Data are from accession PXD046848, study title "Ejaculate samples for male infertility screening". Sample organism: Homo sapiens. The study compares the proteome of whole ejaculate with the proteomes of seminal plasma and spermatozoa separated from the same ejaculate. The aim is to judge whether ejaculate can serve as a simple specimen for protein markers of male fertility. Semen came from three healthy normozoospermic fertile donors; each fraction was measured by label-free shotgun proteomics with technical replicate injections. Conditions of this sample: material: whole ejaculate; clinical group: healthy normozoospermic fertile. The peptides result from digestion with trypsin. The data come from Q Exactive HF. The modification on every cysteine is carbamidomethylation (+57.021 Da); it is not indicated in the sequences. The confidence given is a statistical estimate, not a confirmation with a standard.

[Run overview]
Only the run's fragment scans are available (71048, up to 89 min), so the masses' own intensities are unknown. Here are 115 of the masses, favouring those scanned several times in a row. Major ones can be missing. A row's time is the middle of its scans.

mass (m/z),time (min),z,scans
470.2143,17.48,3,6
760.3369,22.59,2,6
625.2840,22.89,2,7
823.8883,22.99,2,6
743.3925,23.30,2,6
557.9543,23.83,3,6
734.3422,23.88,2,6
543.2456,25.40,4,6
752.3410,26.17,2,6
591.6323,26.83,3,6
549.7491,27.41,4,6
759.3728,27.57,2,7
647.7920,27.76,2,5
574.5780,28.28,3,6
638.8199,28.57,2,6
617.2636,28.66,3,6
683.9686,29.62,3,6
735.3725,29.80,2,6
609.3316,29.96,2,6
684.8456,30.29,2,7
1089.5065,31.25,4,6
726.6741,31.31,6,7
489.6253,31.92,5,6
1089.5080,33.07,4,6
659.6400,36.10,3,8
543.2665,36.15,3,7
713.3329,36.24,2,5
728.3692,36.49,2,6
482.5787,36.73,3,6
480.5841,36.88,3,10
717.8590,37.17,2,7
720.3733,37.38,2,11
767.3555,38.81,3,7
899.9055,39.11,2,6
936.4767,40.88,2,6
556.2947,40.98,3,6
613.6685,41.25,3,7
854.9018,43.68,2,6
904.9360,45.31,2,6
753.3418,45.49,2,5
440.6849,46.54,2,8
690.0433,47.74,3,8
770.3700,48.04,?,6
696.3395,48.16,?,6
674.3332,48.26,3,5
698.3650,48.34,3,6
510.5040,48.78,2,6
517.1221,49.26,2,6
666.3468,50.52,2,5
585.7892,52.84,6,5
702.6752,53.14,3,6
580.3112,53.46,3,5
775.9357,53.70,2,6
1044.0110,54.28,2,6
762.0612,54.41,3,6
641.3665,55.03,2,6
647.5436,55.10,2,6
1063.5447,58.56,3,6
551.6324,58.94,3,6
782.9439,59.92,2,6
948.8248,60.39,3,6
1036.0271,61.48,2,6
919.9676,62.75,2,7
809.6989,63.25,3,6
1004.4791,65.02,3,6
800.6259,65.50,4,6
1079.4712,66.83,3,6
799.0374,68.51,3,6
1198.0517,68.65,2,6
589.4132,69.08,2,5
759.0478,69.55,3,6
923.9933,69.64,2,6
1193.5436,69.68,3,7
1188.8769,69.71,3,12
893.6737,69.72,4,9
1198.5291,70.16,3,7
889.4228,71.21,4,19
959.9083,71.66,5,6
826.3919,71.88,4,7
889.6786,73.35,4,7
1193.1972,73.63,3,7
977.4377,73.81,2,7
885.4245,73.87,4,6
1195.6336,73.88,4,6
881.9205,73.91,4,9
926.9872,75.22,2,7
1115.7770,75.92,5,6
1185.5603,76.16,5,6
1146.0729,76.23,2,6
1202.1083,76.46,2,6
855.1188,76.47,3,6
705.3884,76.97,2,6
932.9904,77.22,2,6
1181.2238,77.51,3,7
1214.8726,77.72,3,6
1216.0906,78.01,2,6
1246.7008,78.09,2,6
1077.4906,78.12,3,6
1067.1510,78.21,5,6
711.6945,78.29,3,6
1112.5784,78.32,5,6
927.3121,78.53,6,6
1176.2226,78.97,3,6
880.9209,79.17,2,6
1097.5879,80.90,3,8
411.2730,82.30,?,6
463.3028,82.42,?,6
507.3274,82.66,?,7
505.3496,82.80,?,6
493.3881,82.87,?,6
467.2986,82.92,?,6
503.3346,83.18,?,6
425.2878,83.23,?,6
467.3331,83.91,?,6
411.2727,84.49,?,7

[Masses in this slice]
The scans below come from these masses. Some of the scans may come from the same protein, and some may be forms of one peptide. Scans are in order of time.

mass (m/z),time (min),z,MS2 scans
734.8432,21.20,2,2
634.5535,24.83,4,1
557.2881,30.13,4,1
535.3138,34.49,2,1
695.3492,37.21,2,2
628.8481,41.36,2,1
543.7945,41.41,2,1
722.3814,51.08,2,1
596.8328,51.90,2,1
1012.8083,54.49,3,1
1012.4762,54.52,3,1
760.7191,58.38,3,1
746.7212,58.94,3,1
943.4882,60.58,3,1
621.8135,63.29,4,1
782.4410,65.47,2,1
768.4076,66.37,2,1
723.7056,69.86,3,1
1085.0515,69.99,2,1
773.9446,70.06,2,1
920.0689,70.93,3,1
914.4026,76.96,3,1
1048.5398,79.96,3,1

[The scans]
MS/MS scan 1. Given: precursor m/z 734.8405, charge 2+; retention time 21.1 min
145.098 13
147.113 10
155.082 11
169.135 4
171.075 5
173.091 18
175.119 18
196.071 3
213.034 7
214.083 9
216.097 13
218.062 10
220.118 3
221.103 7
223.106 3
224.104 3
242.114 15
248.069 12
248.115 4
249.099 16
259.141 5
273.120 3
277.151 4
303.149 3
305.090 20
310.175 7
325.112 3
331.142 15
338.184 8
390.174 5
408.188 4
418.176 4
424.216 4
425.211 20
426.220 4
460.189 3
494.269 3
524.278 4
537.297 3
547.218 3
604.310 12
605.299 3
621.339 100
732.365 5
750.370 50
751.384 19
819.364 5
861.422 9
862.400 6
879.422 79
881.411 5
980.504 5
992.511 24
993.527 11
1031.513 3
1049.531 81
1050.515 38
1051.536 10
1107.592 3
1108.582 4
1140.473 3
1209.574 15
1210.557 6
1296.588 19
Fragment ions:
145.10 a2
155.08 b2-H2O
173.09 b2
175.12 y1
218.06 CG internal
242.11 b3-H2O
248.07 SC internal
305.09 SCG internal
331.14 CGL internal
338.18 y2
408.19 y3-NH3
418.18 SCGL internal
425.21 y3
460.19 CGLE internal
524.28 y4
604.31 y5-NH3
621.34 y5
732.37 y6-H2O
750.37 y6
861.42 y7-H2O
862.40 y7-NH3
879.42 y7
992.51 y8
1031.51 y9-H2O
1049.53 y9
1209.57 y10
1296.59 y11
Suggested sequence: ATSCGLEEPVSYR
Estimated probability: 99%

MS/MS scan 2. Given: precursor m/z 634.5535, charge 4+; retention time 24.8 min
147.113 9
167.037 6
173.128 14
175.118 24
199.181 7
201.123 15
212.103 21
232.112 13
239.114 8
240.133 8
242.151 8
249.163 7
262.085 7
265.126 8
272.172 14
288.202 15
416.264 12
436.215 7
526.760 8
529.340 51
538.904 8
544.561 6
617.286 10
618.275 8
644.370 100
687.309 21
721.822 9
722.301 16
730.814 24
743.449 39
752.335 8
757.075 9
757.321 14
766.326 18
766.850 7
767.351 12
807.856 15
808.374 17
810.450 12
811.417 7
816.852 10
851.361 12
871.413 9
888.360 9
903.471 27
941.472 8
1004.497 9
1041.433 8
Fragment ions:
175.12 y1
212.10 b2
240.13 PAA internal
242.15 LQ internal
262.09 TC internal
265.13 b3-H2O
288.20 y2
416.26 y3
529.34 y4
644.37 y5
687.31 b13^2
721.82 b14-H2O^2
722.30 b14-NH3^2
730.81 b14^2
743.45 y6
757.32 b15-H2O^2
766.33 b15^2
807.86 b16-H2O^2
816.85 b16^2
888.36 b17-NH3^2
903.47 y7
Suggested sequence: NPAGECHRPPAADSATCVDLQLR
Estimated probability: 99%

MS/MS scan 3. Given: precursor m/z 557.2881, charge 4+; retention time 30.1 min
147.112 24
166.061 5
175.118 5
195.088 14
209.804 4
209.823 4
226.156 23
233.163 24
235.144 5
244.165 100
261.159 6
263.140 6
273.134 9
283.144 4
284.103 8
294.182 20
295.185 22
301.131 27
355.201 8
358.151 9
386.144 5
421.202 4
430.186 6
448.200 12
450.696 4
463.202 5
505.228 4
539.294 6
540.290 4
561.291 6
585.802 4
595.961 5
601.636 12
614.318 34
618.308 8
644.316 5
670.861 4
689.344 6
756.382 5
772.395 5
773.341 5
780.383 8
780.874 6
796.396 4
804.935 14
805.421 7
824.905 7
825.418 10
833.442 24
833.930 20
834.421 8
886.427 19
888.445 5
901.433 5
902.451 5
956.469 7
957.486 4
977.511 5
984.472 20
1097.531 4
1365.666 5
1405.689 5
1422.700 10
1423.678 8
Fragment ions:
147.11 y1
195.09 HG internal
226.16 y2-H2O
233.16 a2
244.17 y2
261.16 b2
273.13 YH-CO internal
301.13 YH internal
355.20 y3-H2O
358.15 YHG internal
448.20 FYH internal
561.29 b4
585.80 y10^2
601.64 y17^3
614.32 y11^2
618.31 b5
670.86 y12^2
689.34 y6
756.38 y14^2
796.40 y15-NH3^2
804.94 y15^2
824.91 b15-NH3^2
833.44 b15^2
886.43 b8
901.43 y8
Suggested sequence: LFYHGPGNLGIRPDQTSEPK
Estimated probability: 99%

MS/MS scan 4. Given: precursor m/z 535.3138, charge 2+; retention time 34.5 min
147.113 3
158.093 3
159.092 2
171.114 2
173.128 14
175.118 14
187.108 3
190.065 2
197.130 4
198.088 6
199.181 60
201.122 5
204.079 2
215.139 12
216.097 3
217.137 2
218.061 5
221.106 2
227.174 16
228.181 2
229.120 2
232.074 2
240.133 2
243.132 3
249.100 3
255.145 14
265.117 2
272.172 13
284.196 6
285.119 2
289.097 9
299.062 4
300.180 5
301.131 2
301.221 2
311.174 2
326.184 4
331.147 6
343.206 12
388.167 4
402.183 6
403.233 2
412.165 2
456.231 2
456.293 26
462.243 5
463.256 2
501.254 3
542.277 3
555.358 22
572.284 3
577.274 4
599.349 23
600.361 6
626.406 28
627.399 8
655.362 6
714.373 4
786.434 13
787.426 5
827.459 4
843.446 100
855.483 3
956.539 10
Fragment ions:
158.09 y1-NH3
171.11 LG internal
175.12 y1
190.07 GC-CO internal
199.18 a2
204.08 CA-CO internal
218.06 GC internal
227.17 b2
232.07 CA internal
255.15 y2-NH3
272.17 y2
284.20 b3
289.10 GCA internal
326.18 y3-NH3
343.21 y3
388.17 GCAV internal
456.29 y4
555.36 y5
626.41 y6
786.43 y7
843.45 y8
956.54 y9
Suggested sequence: LLGCAVLAPR
Estimated probability: 99%

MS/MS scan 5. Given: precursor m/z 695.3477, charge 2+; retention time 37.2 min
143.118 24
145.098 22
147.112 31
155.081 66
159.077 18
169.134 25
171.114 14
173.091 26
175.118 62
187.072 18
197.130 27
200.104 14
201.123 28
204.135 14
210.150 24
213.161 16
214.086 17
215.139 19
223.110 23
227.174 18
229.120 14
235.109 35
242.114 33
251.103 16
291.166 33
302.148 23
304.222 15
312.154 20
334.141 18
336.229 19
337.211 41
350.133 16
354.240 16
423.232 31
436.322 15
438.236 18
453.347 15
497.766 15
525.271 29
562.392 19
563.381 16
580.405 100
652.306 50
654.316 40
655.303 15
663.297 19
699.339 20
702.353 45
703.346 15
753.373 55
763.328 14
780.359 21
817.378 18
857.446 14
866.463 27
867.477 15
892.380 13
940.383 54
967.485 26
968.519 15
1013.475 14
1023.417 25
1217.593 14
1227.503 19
Fragment ions:
145.10 a2
147.11 y1
155.08 b2-H2O
173.09 b2
204.14 y2
242.11 b3-H2O
291.17 y3
438.24 y4
525.27 y5
654.32 y6
753.37 y7
866.46 y8
1217.59 y11
Suggested sequence: ATSYTLVESFSGK
Estimated probability: 99%

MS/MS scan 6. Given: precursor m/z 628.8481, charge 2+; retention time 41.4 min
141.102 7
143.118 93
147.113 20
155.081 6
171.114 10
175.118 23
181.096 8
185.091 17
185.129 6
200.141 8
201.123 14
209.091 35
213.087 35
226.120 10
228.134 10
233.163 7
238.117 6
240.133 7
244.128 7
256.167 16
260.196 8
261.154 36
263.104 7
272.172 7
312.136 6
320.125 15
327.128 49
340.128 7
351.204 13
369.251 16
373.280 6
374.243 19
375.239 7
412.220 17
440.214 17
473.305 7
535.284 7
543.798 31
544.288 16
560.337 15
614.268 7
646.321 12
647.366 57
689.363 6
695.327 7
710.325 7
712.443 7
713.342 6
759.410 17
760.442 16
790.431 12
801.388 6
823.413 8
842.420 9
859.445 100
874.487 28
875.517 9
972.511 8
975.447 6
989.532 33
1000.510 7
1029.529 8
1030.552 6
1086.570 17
Fragment ions:
143.12 a2
147.11 y1
171.11 b2
244.13 y2-NH3
261.15 y2
327.13 PDN internal
374.24 y3
440.21 LPDN internal
473.31 y4
535.28 y10-NH3^2
543.80 y10^2
560.34 y5
647.37 y6
760.44 y7
874.49 y8
972.51 y9-NH3
989.53 y9
1086.57 y10
Suggested sequence: GLPDNISSVLNK
Estimated probability: 99%

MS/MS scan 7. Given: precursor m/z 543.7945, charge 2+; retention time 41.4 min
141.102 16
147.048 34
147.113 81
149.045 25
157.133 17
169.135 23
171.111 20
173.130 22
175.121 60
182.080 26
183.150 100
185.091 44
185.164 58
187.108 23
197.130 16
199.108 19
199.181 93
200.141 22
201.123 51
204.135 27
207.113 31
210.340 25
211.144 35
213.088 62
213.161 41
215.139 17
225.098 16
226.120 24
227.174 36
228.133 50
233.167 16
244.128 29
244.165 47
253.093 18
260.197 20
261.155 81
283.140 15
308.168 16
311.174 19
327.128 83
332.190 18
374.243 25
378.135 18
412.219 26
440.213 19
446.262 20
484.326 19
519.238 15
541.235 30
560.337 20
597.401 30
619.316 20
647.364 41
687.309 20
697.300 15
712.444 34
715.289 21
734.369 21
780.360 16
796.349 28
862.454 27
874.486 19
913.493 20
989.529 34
Relative to scan 6, this peptide measures about 170.11 Da lighter. Recurring here: scan 6's y1, y2, y3, y5, y6, y8 and y9.
Fragment ions:
147.11 y1
185.09 a2
213.09 b2
244.13 y2-NH3
261.16 y2
327.13 b3
374.24 y3
412.22 a4
440.21 b4
560.34 y5
647.36 y6
874.49 y8
989.53 y9
Suggested sequence: PDNISSVLNK
Estimated probability: 99%

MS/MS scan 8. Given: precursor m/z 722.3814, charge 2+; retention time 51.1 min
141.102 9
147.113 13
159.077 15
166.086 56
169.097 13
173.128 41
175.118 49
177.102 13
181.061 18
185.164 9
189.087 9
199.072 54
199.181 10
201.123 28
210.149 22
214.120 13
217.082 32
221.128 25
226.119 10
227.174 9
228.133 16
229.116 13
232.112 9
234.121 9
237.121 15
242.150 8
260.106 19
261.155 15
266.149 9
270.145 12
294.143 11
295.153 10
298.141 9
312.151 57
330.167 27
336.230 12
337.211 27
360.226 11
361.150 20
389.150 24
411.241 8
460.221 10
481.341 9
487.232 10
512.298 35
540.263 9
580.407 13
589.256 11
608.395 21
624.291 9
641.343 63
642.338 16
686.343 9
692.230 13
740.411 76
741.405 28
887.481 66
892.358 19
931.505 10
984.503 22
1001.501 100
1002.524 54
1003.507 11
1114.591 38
Fragment ions:
173.13 SL-CO internal
175.12 y1
189.09 a2
199.07 b2-H2O
199.18 LL-CO internal
201.12 SL internal
217.08 b2
227.17 LL internal
228.13 LN internal
295.15 y2-NH3
312.15 b3-H2O
330.17 b3
411.24 y3
512.30 y4
540.26 b5-NH3
641.34 y5
686.34 b6-H2O
740.41 y6
887.48 y7
984.50 y8-NH3
1001.50 y8
1114.59 y9
Suggested sequence: ESLLNFVETVHR
Estimated probability: 99%

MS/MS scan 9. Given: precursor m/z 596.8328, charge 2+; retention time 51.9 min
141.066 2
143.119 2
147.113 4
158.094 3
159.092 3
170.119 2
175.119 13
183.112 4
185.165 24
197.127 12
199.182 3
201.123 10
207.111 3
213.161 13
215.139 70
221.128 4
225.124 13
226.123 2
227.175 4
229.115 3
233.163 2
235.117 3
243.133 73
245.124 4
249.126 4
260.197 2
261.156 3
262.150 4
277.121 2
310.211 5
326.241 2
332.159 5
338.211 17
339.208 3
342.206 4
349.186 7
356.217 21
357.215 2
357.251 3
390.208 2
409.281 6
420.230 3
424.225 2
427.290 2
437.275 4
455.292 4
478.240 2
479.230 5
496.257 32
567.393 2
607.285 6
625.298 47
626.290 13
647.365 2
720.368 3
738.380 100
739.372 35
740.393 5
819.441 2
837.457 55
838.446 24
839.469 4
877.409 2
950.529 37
Fragment ions:
158.09 y1-NH3
175.12 y1
185.17 LV-CO internal
199.18 LL-CO internal
213.16 LV internal
215.14 a2
225.12 b2-H2O
227.18 LL internal
243.13 b2
245.12 y2-NH3
249.13 EF-CO internal
262.15 y2
277.12 EF internal
332.16 y3-NH3
338.21 b3-H2O
342.21 VIE internal
349.19 y3
356.22 b3
427.29 a4
437.28 b4-H2O
455.29 b4
478.24 y4-H2O
479.23 y4-NH3
496.26 y4
607.29 y5-H2O
625.30 y5
720.37 y6-H2O
738.38 y6
819.44 y7-H2O
837.46 y7
950.53 y8
Suggested sequence: ELLVIEFSSR
Estimated probability: 99%

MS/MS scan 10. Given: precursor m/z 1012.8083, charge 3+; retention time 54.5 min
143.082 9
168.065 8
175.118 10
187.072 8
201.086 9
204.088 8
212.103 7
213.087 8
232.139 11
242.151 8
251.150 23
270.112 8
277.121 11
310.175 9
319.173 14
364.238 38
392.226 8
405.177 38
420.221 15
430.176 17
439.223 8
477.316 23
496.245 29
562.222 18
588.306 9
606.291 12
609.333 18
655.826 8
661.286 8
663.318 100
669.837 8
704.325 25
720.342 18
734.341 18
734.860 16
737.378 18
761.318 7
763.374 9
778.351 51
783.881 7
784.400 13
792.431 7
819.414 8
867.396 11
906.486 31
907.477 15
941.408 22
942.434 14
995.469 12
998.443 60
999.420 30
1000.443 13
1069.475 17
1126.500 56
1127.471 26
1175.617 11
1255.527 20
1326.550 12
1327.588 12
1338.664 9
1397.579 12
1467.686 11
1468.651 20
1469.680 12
Fragment ions:
143.08 AA internal
175.12 y1
187.07 EG internal
201.09 AE internal
212.10 NP internal
213.09 PD internal
232.14 y2
242.15 VAA internal
251.15 b2
319.17 y3
364.24 b3
420.22 y4
430.18 PSMN internal
477.32 b4
588.31 b11^2
606.29 y5
661.29 PDGYEV internal
663.32 y6
669.84 b12^2
734.34 b13^2
761.32 y7-NH3
778.35 y7
783.88 b14^2
792.43 b7
819.41 b15^2
906.49 b8
941.41 y8
998.44 y9
1069.48 y10
1126.50 y11
1255.53 y12
1326.55 y13
1327.59 y26-NH3^2
1338.66 b12
1467.69 b13
1468.65 y15
Suggested sequence: IHLLPSMNPDGYEVAAAEGAGYN(deam)GWTSGR with an M+2 precursor
Estimated probability: 90%

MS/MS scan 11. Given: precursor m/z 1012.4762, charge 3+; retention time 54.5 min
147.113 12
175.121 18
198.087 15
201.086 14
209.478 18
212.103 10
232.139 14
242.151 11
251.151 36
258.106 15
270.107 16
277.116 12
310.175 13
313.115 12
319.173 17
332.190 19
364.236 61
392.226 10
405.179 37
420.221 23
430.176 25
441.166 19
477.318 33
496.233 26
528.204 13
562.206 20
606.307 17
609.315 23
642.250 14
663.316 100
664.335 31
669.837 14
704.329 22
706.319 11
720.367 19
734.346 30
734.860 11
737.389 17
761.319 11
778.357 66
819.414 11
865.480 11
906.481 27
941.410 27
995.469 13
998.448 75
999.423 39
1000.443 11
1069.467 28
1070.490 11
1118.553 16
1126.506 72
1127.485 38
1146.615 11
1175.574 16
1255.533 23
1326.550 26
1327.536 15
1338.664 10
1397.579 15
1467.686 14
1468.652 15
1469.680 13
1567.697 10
Fragment ions:
175.12 y1
201.09 AE internal
212.10 NP internal
232.14 y2
242.15 VAA internal
251.15 b2
270.11 PDG internal
319.17 y3
364.24 b3
420.22 y4
430.18 PSMN internal
477.32 b4
606.31 y5
663.32 y6
669.84 b12^2
734.35 b13^2
761.32 y7-NH3
778.36 y7
819.41 b15^2
906.48 b8
941.41 y8
998.45 y9
1069.47 y10
1118.55 b10
1126.51 y11
1175.57 b11
1255.53 y12
1326.55 y13
1338.66 b12
1467.69 b13
1468.65 y15
1567.70 y16
Suggested sequence: IHLLPSMNPDGYEVAAAEGAGYN(deam)GWTSGR with an M+1 precursor
Estimated probability: 90%

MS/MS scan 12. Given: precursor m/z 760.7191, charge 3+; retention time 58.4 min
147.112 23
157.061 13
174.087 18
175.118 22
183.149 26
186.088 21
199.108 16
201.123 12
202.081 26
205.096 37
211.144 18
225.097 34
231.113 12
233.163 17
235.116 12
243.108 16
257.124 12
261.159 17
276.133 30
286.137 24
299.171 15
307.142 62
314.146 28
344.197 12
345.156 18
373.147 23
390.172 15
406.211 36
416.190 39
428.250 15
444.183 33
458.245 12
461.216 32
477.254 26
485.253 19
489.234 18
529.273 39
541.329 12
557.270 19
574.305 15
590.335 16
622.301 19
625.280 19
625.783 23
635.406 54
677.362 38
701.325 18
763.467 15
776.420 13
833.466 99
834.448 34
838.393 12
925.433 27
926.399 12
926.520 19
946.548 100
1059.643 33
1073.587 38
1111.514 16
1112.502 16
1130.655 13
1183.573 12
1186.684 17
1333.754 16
Fragment ions:
174.09 a2
175.12 y1
202.08 b2
231.11 a3
261.16 y4-NH3^2
635.41 y5
763.47 y6
926.52 y7
1073.59 y8
1186.68 y9
1333.75 y10
Suggested sequence: NSGSADSTVQFIFYQPIIHR
Estimated probability: 90%
Apparently also in the isolation window: FGANAILGVSLAVCK (2+), giving y1 147.11, b3 276.13, y3 406.21, b5 461.22, y4 477.25, b6 574.31, y5 590.34, y9 946.55

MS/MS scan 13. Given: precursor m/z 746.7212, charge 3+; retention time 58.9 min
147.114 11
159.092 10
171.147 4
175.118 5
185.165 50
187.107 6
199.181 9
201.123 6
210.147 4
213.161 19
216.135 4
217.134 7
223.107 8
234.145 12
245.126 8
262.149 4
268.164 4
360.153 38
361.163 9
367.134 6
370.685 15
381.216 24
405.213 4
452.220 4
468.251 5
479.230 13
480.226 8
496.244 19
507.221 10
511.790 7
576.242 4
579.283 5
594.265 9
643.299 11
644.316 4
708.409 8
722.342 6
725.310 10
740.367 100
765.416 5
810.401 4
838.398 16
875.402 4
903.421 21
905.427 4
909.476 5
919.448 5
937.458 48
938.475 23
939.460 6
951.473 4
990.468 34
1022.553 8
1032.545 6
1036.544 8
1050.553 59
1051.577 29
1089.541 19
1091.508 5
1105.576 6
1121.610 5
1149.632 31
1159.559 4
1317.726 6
Fragment ions:
147.11 y1
185.17 a2
187.11 VS internal
201.12 LS internal
213.16 b2
216.14 y2-H2O
234.15 y2
370.69 y6^2
381.22 y3
452.22 y7^2
496.24 y4
643.30 y5
708.41 b7
722.34 y6-H2O
740.37 y6
765.42 b8
903.42 y7
919.45 b10-H2O
990.47 y8
1032.55 b11-H2O
1050.55 b11
1089.54 y9
1149.63 b12
1317.73 b14-H2O
Suggested sequence: VLSASLHGGDLVVSYPFDFSK
Estimated probability: 99%

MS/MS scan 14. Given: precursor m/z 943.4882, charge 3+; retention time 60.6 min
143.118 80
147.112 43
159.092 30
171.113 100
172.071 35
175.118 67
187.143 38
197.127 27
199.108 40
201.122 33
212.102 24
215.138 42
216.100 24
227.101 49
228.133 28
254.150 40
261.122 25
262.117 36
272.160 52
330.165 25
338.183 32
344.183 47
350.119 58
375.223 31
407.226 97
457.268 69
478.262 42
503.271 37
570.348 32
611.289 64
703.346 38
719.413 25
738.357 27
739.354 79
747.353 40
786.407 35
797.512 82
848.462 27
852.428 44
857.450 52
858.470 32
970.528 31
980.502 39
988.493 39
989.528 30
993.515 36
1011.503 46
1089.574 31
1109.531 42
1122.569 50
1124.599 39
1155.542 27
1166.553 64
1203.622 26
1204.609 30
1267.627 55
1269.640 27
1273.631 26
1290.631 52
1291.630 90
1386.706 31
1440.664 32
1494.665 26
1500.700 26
Fragment ions: no assignments
Suggested sequence: no peptide assigned

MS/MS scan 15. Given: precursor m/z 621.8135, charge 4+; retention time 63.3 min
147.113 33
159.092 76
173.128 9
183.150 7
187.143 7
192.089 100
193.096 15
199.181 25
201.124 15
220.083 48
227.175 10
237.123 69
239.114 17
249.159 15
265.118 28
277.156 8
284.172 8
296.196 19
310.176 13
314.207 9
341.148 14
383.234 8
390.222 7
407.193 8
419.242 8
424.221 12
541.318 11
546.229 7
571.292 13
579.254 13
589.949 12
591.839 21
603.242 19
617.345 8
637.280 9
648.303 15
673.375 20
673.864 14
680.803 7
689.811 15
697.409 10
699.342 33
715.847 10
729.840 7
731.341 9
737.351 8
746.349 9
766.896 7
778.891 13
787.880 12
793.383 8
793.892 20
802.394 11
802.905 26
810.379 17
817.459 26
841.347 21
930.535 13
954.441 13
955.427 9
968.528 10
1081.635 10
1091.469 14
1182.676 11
Fragment ions:
147.11 y1
159.09 imm W
239.11 b2
341.15 PDQ internal
390.22 y3
541.32 y9^2
579.25 b5
591.84 y10^2
673.38 y11^2
697.41 y6
968.53 y8
1081.64 y9
1182.68 y10
Suggested sequence: THPDQFNLWYTLDRPPIGWK
Estimated probability: 90%

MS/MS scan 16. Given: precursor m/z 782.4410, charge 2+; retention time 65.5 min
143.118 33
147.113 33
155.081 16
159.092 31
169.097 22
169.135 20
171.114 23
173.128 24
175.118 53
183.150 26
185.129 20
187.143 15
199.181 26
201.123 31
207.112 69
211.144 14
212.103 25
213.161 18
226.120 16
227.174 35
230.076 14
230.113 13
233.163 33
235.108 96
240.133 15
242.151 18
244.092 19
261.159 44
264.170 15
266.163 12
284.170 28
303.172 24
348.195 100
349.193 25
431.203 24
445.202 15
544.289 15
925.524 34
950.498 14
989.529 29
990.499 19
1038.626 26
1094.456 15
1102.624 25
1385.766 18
Fragment ions:
147.11 y1
207.11 a2
235.11 b2
266.16 y2-H2O
284.17 y2
348.20 b3
431.20 y3
544.29 y4
925.52 y8-CH4SO
989.53 y8
1102.62 y9
Suggested sequence: AYILLGQFLLM(ox)HK with an M+1 precursor
Estimated probability: 99%

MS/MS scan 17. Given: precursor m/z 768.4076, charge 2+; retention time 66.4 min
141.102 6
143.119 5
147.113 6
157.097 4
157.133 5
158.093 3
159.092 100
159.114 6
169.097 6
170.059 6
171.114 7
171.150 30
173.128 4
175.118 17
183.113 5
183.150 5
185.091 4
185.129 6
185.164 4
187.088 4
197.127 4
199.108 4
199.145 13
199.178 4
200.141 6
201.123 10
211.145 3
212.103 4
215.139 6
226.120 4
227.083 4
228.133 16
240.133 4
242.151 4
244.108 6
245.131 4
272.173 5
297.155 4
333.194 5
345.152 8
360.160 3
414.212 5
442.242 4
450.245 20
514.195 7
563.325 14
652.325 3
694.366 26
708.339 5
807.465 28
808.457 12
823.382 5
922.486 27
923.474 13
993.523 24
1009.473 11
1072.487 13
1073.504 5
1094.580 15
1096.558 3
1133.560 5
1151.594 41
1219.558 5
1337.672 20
Fragment ions:
143.12 IG-CO internal
158.09 y1-NH3
159.09 imm W
171.11 IG internal
171.15 a2
175.12 y1
199.15 b2
244.11 WG internal
245.13 IM internal
360.16 DIM internal
442.24 b4
450.25 y4
563.33 y5
694.37 y6
807.47 y7
922.49 y8
993.52 y9
1094.58 y10
1133.56 y11-H2O
1151.59 y11
1337.67 y12
Suggested sequence: VVWGTADIMIGFAR
Estimated probability: 99%

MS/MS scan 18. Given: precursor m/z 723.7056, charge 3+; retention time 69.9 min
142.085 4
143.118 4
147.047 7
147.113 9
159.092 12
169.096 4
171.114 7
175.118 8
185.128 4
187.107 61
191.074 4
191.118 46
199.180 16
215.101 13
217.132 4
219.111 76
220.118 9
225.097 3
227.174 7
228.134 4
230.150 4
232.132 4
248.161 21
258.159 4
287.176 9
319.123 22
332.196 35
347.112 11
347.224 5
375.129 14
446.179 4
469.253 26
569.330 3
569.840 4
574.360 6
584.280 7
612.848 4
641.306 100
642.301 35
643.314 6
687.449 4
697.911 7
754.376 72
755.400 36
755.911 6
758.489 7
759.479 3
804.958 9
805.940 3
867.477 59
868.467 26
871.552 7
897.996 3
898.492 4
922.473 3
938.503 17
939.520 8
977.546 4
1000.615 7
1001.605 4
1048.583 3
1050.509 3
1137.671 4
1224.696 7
Fragment ions:
147.11 y1
159.09 imm W
187.11 a2
215.10 b2
230.15 y2-H2O
248.16 y2
347.22 y3
375.13 b3
569.33 y10^2
574.36 y5
612.85 y11^2
687.45 y6
697.91 y13^2
758.49 y7
804.96 y15^2
871.55 y8
898.00 y16^2
898.49 y16^2 isotope
1000.62 y9
1137.67 y10
1224.70 y11
Suggested sequence: DVCWVDGISHELAINLVTK
Estimated probability: 99%

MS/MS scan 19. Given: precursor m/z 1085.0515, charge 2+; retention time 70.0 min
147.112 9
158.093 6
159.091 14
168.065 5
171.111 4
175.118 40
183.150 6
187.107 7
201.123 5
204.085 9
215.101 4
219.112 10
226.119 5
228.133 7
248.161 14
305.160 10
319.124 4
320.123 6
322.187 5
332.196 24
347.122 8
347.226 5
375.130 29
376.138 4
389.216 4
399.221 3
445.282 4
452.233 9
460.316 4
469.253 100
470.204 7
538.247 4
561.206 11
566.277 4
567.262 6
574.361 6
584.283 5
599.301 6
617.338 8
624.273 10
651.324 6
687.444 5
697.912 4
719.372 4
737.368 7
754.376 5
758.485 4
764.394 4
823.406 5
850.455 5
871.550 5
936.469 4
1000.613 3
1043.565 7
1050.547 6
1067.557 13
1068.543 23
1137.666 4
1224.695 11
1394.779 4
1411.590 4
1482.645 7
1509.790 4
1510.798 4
The same neutral mass as scan 18, at another charge and at about the same time. Shared peaks include scan 18's y5, y6, y7, y8, y9, y10, y11 and y13^2.
Fragment ions:
147.11 y1
159.09 imm W
187.11 a2
215.10 b2
248.16 y2
347.23 y3
375.13 b3
460.32 y4
561.21 b4
574.36 y5
687.44 y6
697.91 y13^2
758.49 y7
871.55 y8
1000.61 y9
1137.67 y10
1224.70 y11
1394.78 y13
1482.65 b13
Suggested sequence: DVCWVDGISHELAINLVTK
Estimated probability: 99%

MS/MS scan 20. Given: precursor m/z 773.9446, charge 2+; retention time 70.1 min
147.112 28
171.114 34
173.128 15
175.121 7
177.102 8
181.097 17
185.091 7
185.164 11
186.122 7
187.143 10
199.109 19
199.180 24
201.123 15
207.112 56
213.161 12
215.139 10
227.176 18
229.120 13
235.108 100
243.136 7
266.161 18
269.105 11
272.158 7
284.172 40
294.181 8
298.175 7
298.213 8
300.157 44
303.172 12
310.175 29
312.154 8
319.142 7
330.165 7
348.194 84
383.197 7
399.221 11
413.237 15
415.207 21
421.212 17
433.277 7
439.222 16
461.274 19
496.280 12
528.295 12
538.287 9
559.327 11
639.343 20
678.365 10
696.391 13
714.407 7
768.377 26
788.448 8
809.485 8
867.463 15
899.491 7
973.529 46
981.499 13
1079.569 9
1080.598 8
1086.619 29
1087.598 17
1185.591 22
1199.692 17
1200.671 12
Fragment ions:
147.11 y1
171.11 LG internal
199.18 IL-CO internal
207.11 a2
227.18 IL internal
235.11 b2
266.16 y2-H2O
269.11 MH internal
284.17 y2
348.19 b3
415.21 y3
461.27 b4
528.30 y4
788.45 y6
899.49 y7-NH3
973.53 y8
1086.62 y9
1199.69 y10
Suggested sequence: AYILLGQFLLMHK
Estimated probability: 99%

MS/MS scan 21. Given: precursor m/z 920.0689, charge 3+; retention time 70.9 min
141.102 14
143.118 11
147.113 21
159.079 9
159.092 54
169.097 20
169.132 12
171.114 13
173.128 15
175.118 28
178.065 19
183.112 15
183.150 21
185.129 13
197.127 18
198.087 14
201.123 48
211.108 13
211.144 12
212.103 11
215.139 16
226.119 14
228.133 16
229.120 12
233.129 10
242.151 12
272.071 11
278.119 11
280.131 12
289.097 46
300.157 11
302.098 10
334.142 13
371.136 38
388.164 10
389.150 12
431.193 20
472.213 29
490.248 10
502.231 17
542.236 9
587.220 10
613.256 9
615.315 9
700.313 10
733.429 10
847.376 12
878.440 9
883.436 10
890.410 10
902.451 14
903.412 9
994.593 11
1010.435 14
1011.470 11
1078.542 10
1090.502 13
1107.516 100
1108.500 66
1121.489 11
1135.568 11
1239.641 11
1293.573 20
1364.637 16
Fragment ions:
159.09 imm W
175.12 y1
201.12 a2
211.11 b2-H2O
229.12 b2
300.16 DAI internal
334.14 AFD internal
371.14 b3-H2O
388.16 VCQ internal
389.15 b3
431.19 PAFD internal
472.21 y3
502.23 PAFDA internal
615.32 PAFDAI internal
700.31 y5
847.38 y6
1010.44 y7
1107.52 y8
1293.57 y9
1364.64 y10
Suggested sequence: EVCQPAFDAIDM(ox)AWPYFLDCHR with an M+1 precursor
Estimated probability: 85%

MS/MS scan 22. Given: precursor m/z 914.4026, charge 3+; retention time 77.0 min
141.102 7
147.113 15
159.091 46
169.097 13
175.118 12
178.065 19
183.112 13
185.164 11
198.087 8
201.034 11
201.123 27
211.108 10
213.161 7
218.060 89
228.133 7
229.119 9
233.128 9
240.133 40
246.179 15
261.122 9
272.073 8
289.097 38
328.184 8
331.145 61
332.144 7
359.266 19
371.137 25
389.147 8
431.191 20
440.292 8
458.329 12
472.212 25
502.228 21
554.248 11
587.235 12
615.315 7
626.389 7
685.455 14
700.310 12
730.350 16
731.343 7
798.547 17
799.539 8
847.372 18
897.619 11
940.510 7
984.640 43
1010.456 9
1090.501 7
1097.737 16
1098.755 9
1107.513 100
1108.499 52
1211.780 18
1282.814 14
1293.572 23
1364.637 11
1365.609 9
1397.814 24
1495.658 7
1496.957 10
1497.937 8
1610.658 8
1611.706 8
Fragment ions:
159.09 imm W
175.12 y1
201.12 a2
211.11 b2-H2O
229.12 b2
371.14 b3-H2O
389.15 b3
431.19 PAFD internal
472.21 y3
502.23 PAFDA internal
554.25 y8^2
587.24 y4
615.32 PAFDAI internal
700.31 y5
847.37 y6
1010.46 y7
1107.51 y8
1293.57 y9
1364.64 y10
1495.66 y11
1610.66 y12
Suggested sequence: EVCQPAFDAIDMAWPYFLDCHR
Estimated probability: 99%
Apparently also in the isolation window: GCIVDANLSVLNLVIVK (2+), giving y1 147.11, b2 218.06, y2 246.18, b3 331.15, y3 359.27, y6 685.46, y7 798.55, y9 984.64, y12 1282.81

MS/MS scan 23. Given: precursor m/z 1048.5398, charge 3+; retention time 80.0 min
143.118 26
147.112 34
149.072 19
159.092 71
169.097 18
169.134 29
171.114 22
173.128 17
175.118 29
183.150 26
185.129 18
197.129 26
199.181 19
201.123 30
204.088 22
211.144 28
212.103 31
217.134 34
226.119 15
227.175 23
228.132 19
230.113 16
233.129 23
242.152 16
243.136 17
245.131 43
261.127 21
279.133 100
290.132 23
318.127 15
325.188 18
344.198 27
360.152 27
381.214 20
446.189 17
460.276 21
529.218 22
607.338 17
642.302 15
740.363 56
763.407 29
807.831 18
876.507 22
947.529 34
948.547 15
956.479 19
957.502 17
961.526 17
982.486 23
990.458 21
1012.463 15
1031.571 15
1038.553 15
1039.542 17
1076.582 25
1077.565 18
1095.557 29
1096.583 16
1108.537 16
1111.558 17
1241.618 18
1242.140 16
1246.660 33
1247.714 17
Fragment ions:
147.11 y1
159.09 imm W
290.13 a2
318.13 b2
344.20 PFV internal
381.21 y3
446.19 b3
529.22 b4-H2O
642.30 b5-H2O
740.36 y6
990.46 y8
1076.58 b20^2
1111.56 b21-NH3^2
1241.62 y23^2
Suggested sequence: WMQTIPFVLSASLHGGDLVVSYPFDFSK with an M+2 precursor
Estimated probability: 60%

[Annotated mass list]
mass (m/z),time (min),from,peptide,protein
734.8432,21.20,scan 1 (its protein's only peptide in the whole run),ATSCGLEEPVSYR,SPACA4 (rests on one peptide)
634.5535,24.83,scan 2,NPAGECHRPPAADSATCVDLQLR,CPZ
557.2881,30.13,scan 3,LFYHGPGNLGIRPDQTSEPK,CYB5R2
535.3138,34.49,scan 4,LLGCAVLAPR,CPZ
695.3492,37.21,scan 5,ATSYTLVESFSGK,LIFR
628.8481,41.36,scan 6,GLPDNISSVLNK,UGP2
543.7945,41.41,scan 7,PDNISSVLNK,UGP2
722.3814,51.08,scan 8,ESLLNFVETVHR,CPZ
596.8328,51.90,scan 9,ELLVIEFSSR,CPZ
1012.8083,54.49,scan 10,IHLLPSMNPDGYEVAAAEGAGYN(deam)GWTSGR with an M+2 precursor,CPZ
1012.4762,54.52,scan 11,IHLLPSMNPDGYEVAAAEGAGYN(deam)GWTSGR with an M+1 precursor,CPZ
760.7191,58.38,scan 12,NSGSADSTVQFIFYQPIIHR,ADAMTSL1
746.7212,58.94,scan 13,VLSASLHGGDLVVSYPFDFSK,CPZ
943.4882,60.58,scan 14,unassigned,-
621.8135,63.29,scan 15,THPDQFNLWYTLDRPPIGWK,CYB5R2
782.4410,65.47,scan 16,AYILLGQFLLM(ox)HK with an M+1 precursor,BANF2
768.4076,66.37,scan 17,VVWGTADIMIGFAR,MMP7
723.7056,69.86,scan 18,DVCWVDGISHELAINLVTK,BANF2
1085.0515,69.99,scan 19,DVCWVDGISHELAINLVTK,BANF2
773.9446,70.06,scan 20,AYILLGQFLLMHK,BANF2
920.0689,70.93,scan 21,EVCQPAFDAIDM(ox)AWPYFLDCHR with an M+1 precursor,CPZ
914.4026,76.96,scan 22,EVCQPAFDAIDMAWPYFLDCHR,CPZ
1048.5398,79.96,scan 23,WMQTIPFVLSASLHGGDLVVSYPFDFSK with an M+2 precursor (uncertain),"CPZ, if the peptide is right"

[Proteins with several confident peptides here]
- Scans 2, 4, 8, 9, 10, 11, 13, 21 and 22: 7 peptides of Carboxypeptidase Z (CPZ, Q66K79). These scans cover residues 27-49, 99-108, 127-148, 221-230, 285-313, 374-394 and 493-504 of its 652 residues. Scan 23 may belong here too.
- Scans 3 and 15: 2 peptides of NADH-cytochrome b5 reductase 2 (CYB5R2, Q6BCY4). These scans cover residues 124-143 and 203-222 of its 276 residues.
- Scans 6 and 7: 2 peptides of UTP--glucose-1-phosphate uridylyltransferase (UGP2, Q16851). These scans cover residues 96-107 of its 508 residues.
- Scans 16, 18, 19 and 20: 2 peptides of Barrier-to-autointegration factor-like protein (BANF2, Q9H503). These scans cover residues 20-38 and 43-55 of its 90 residues.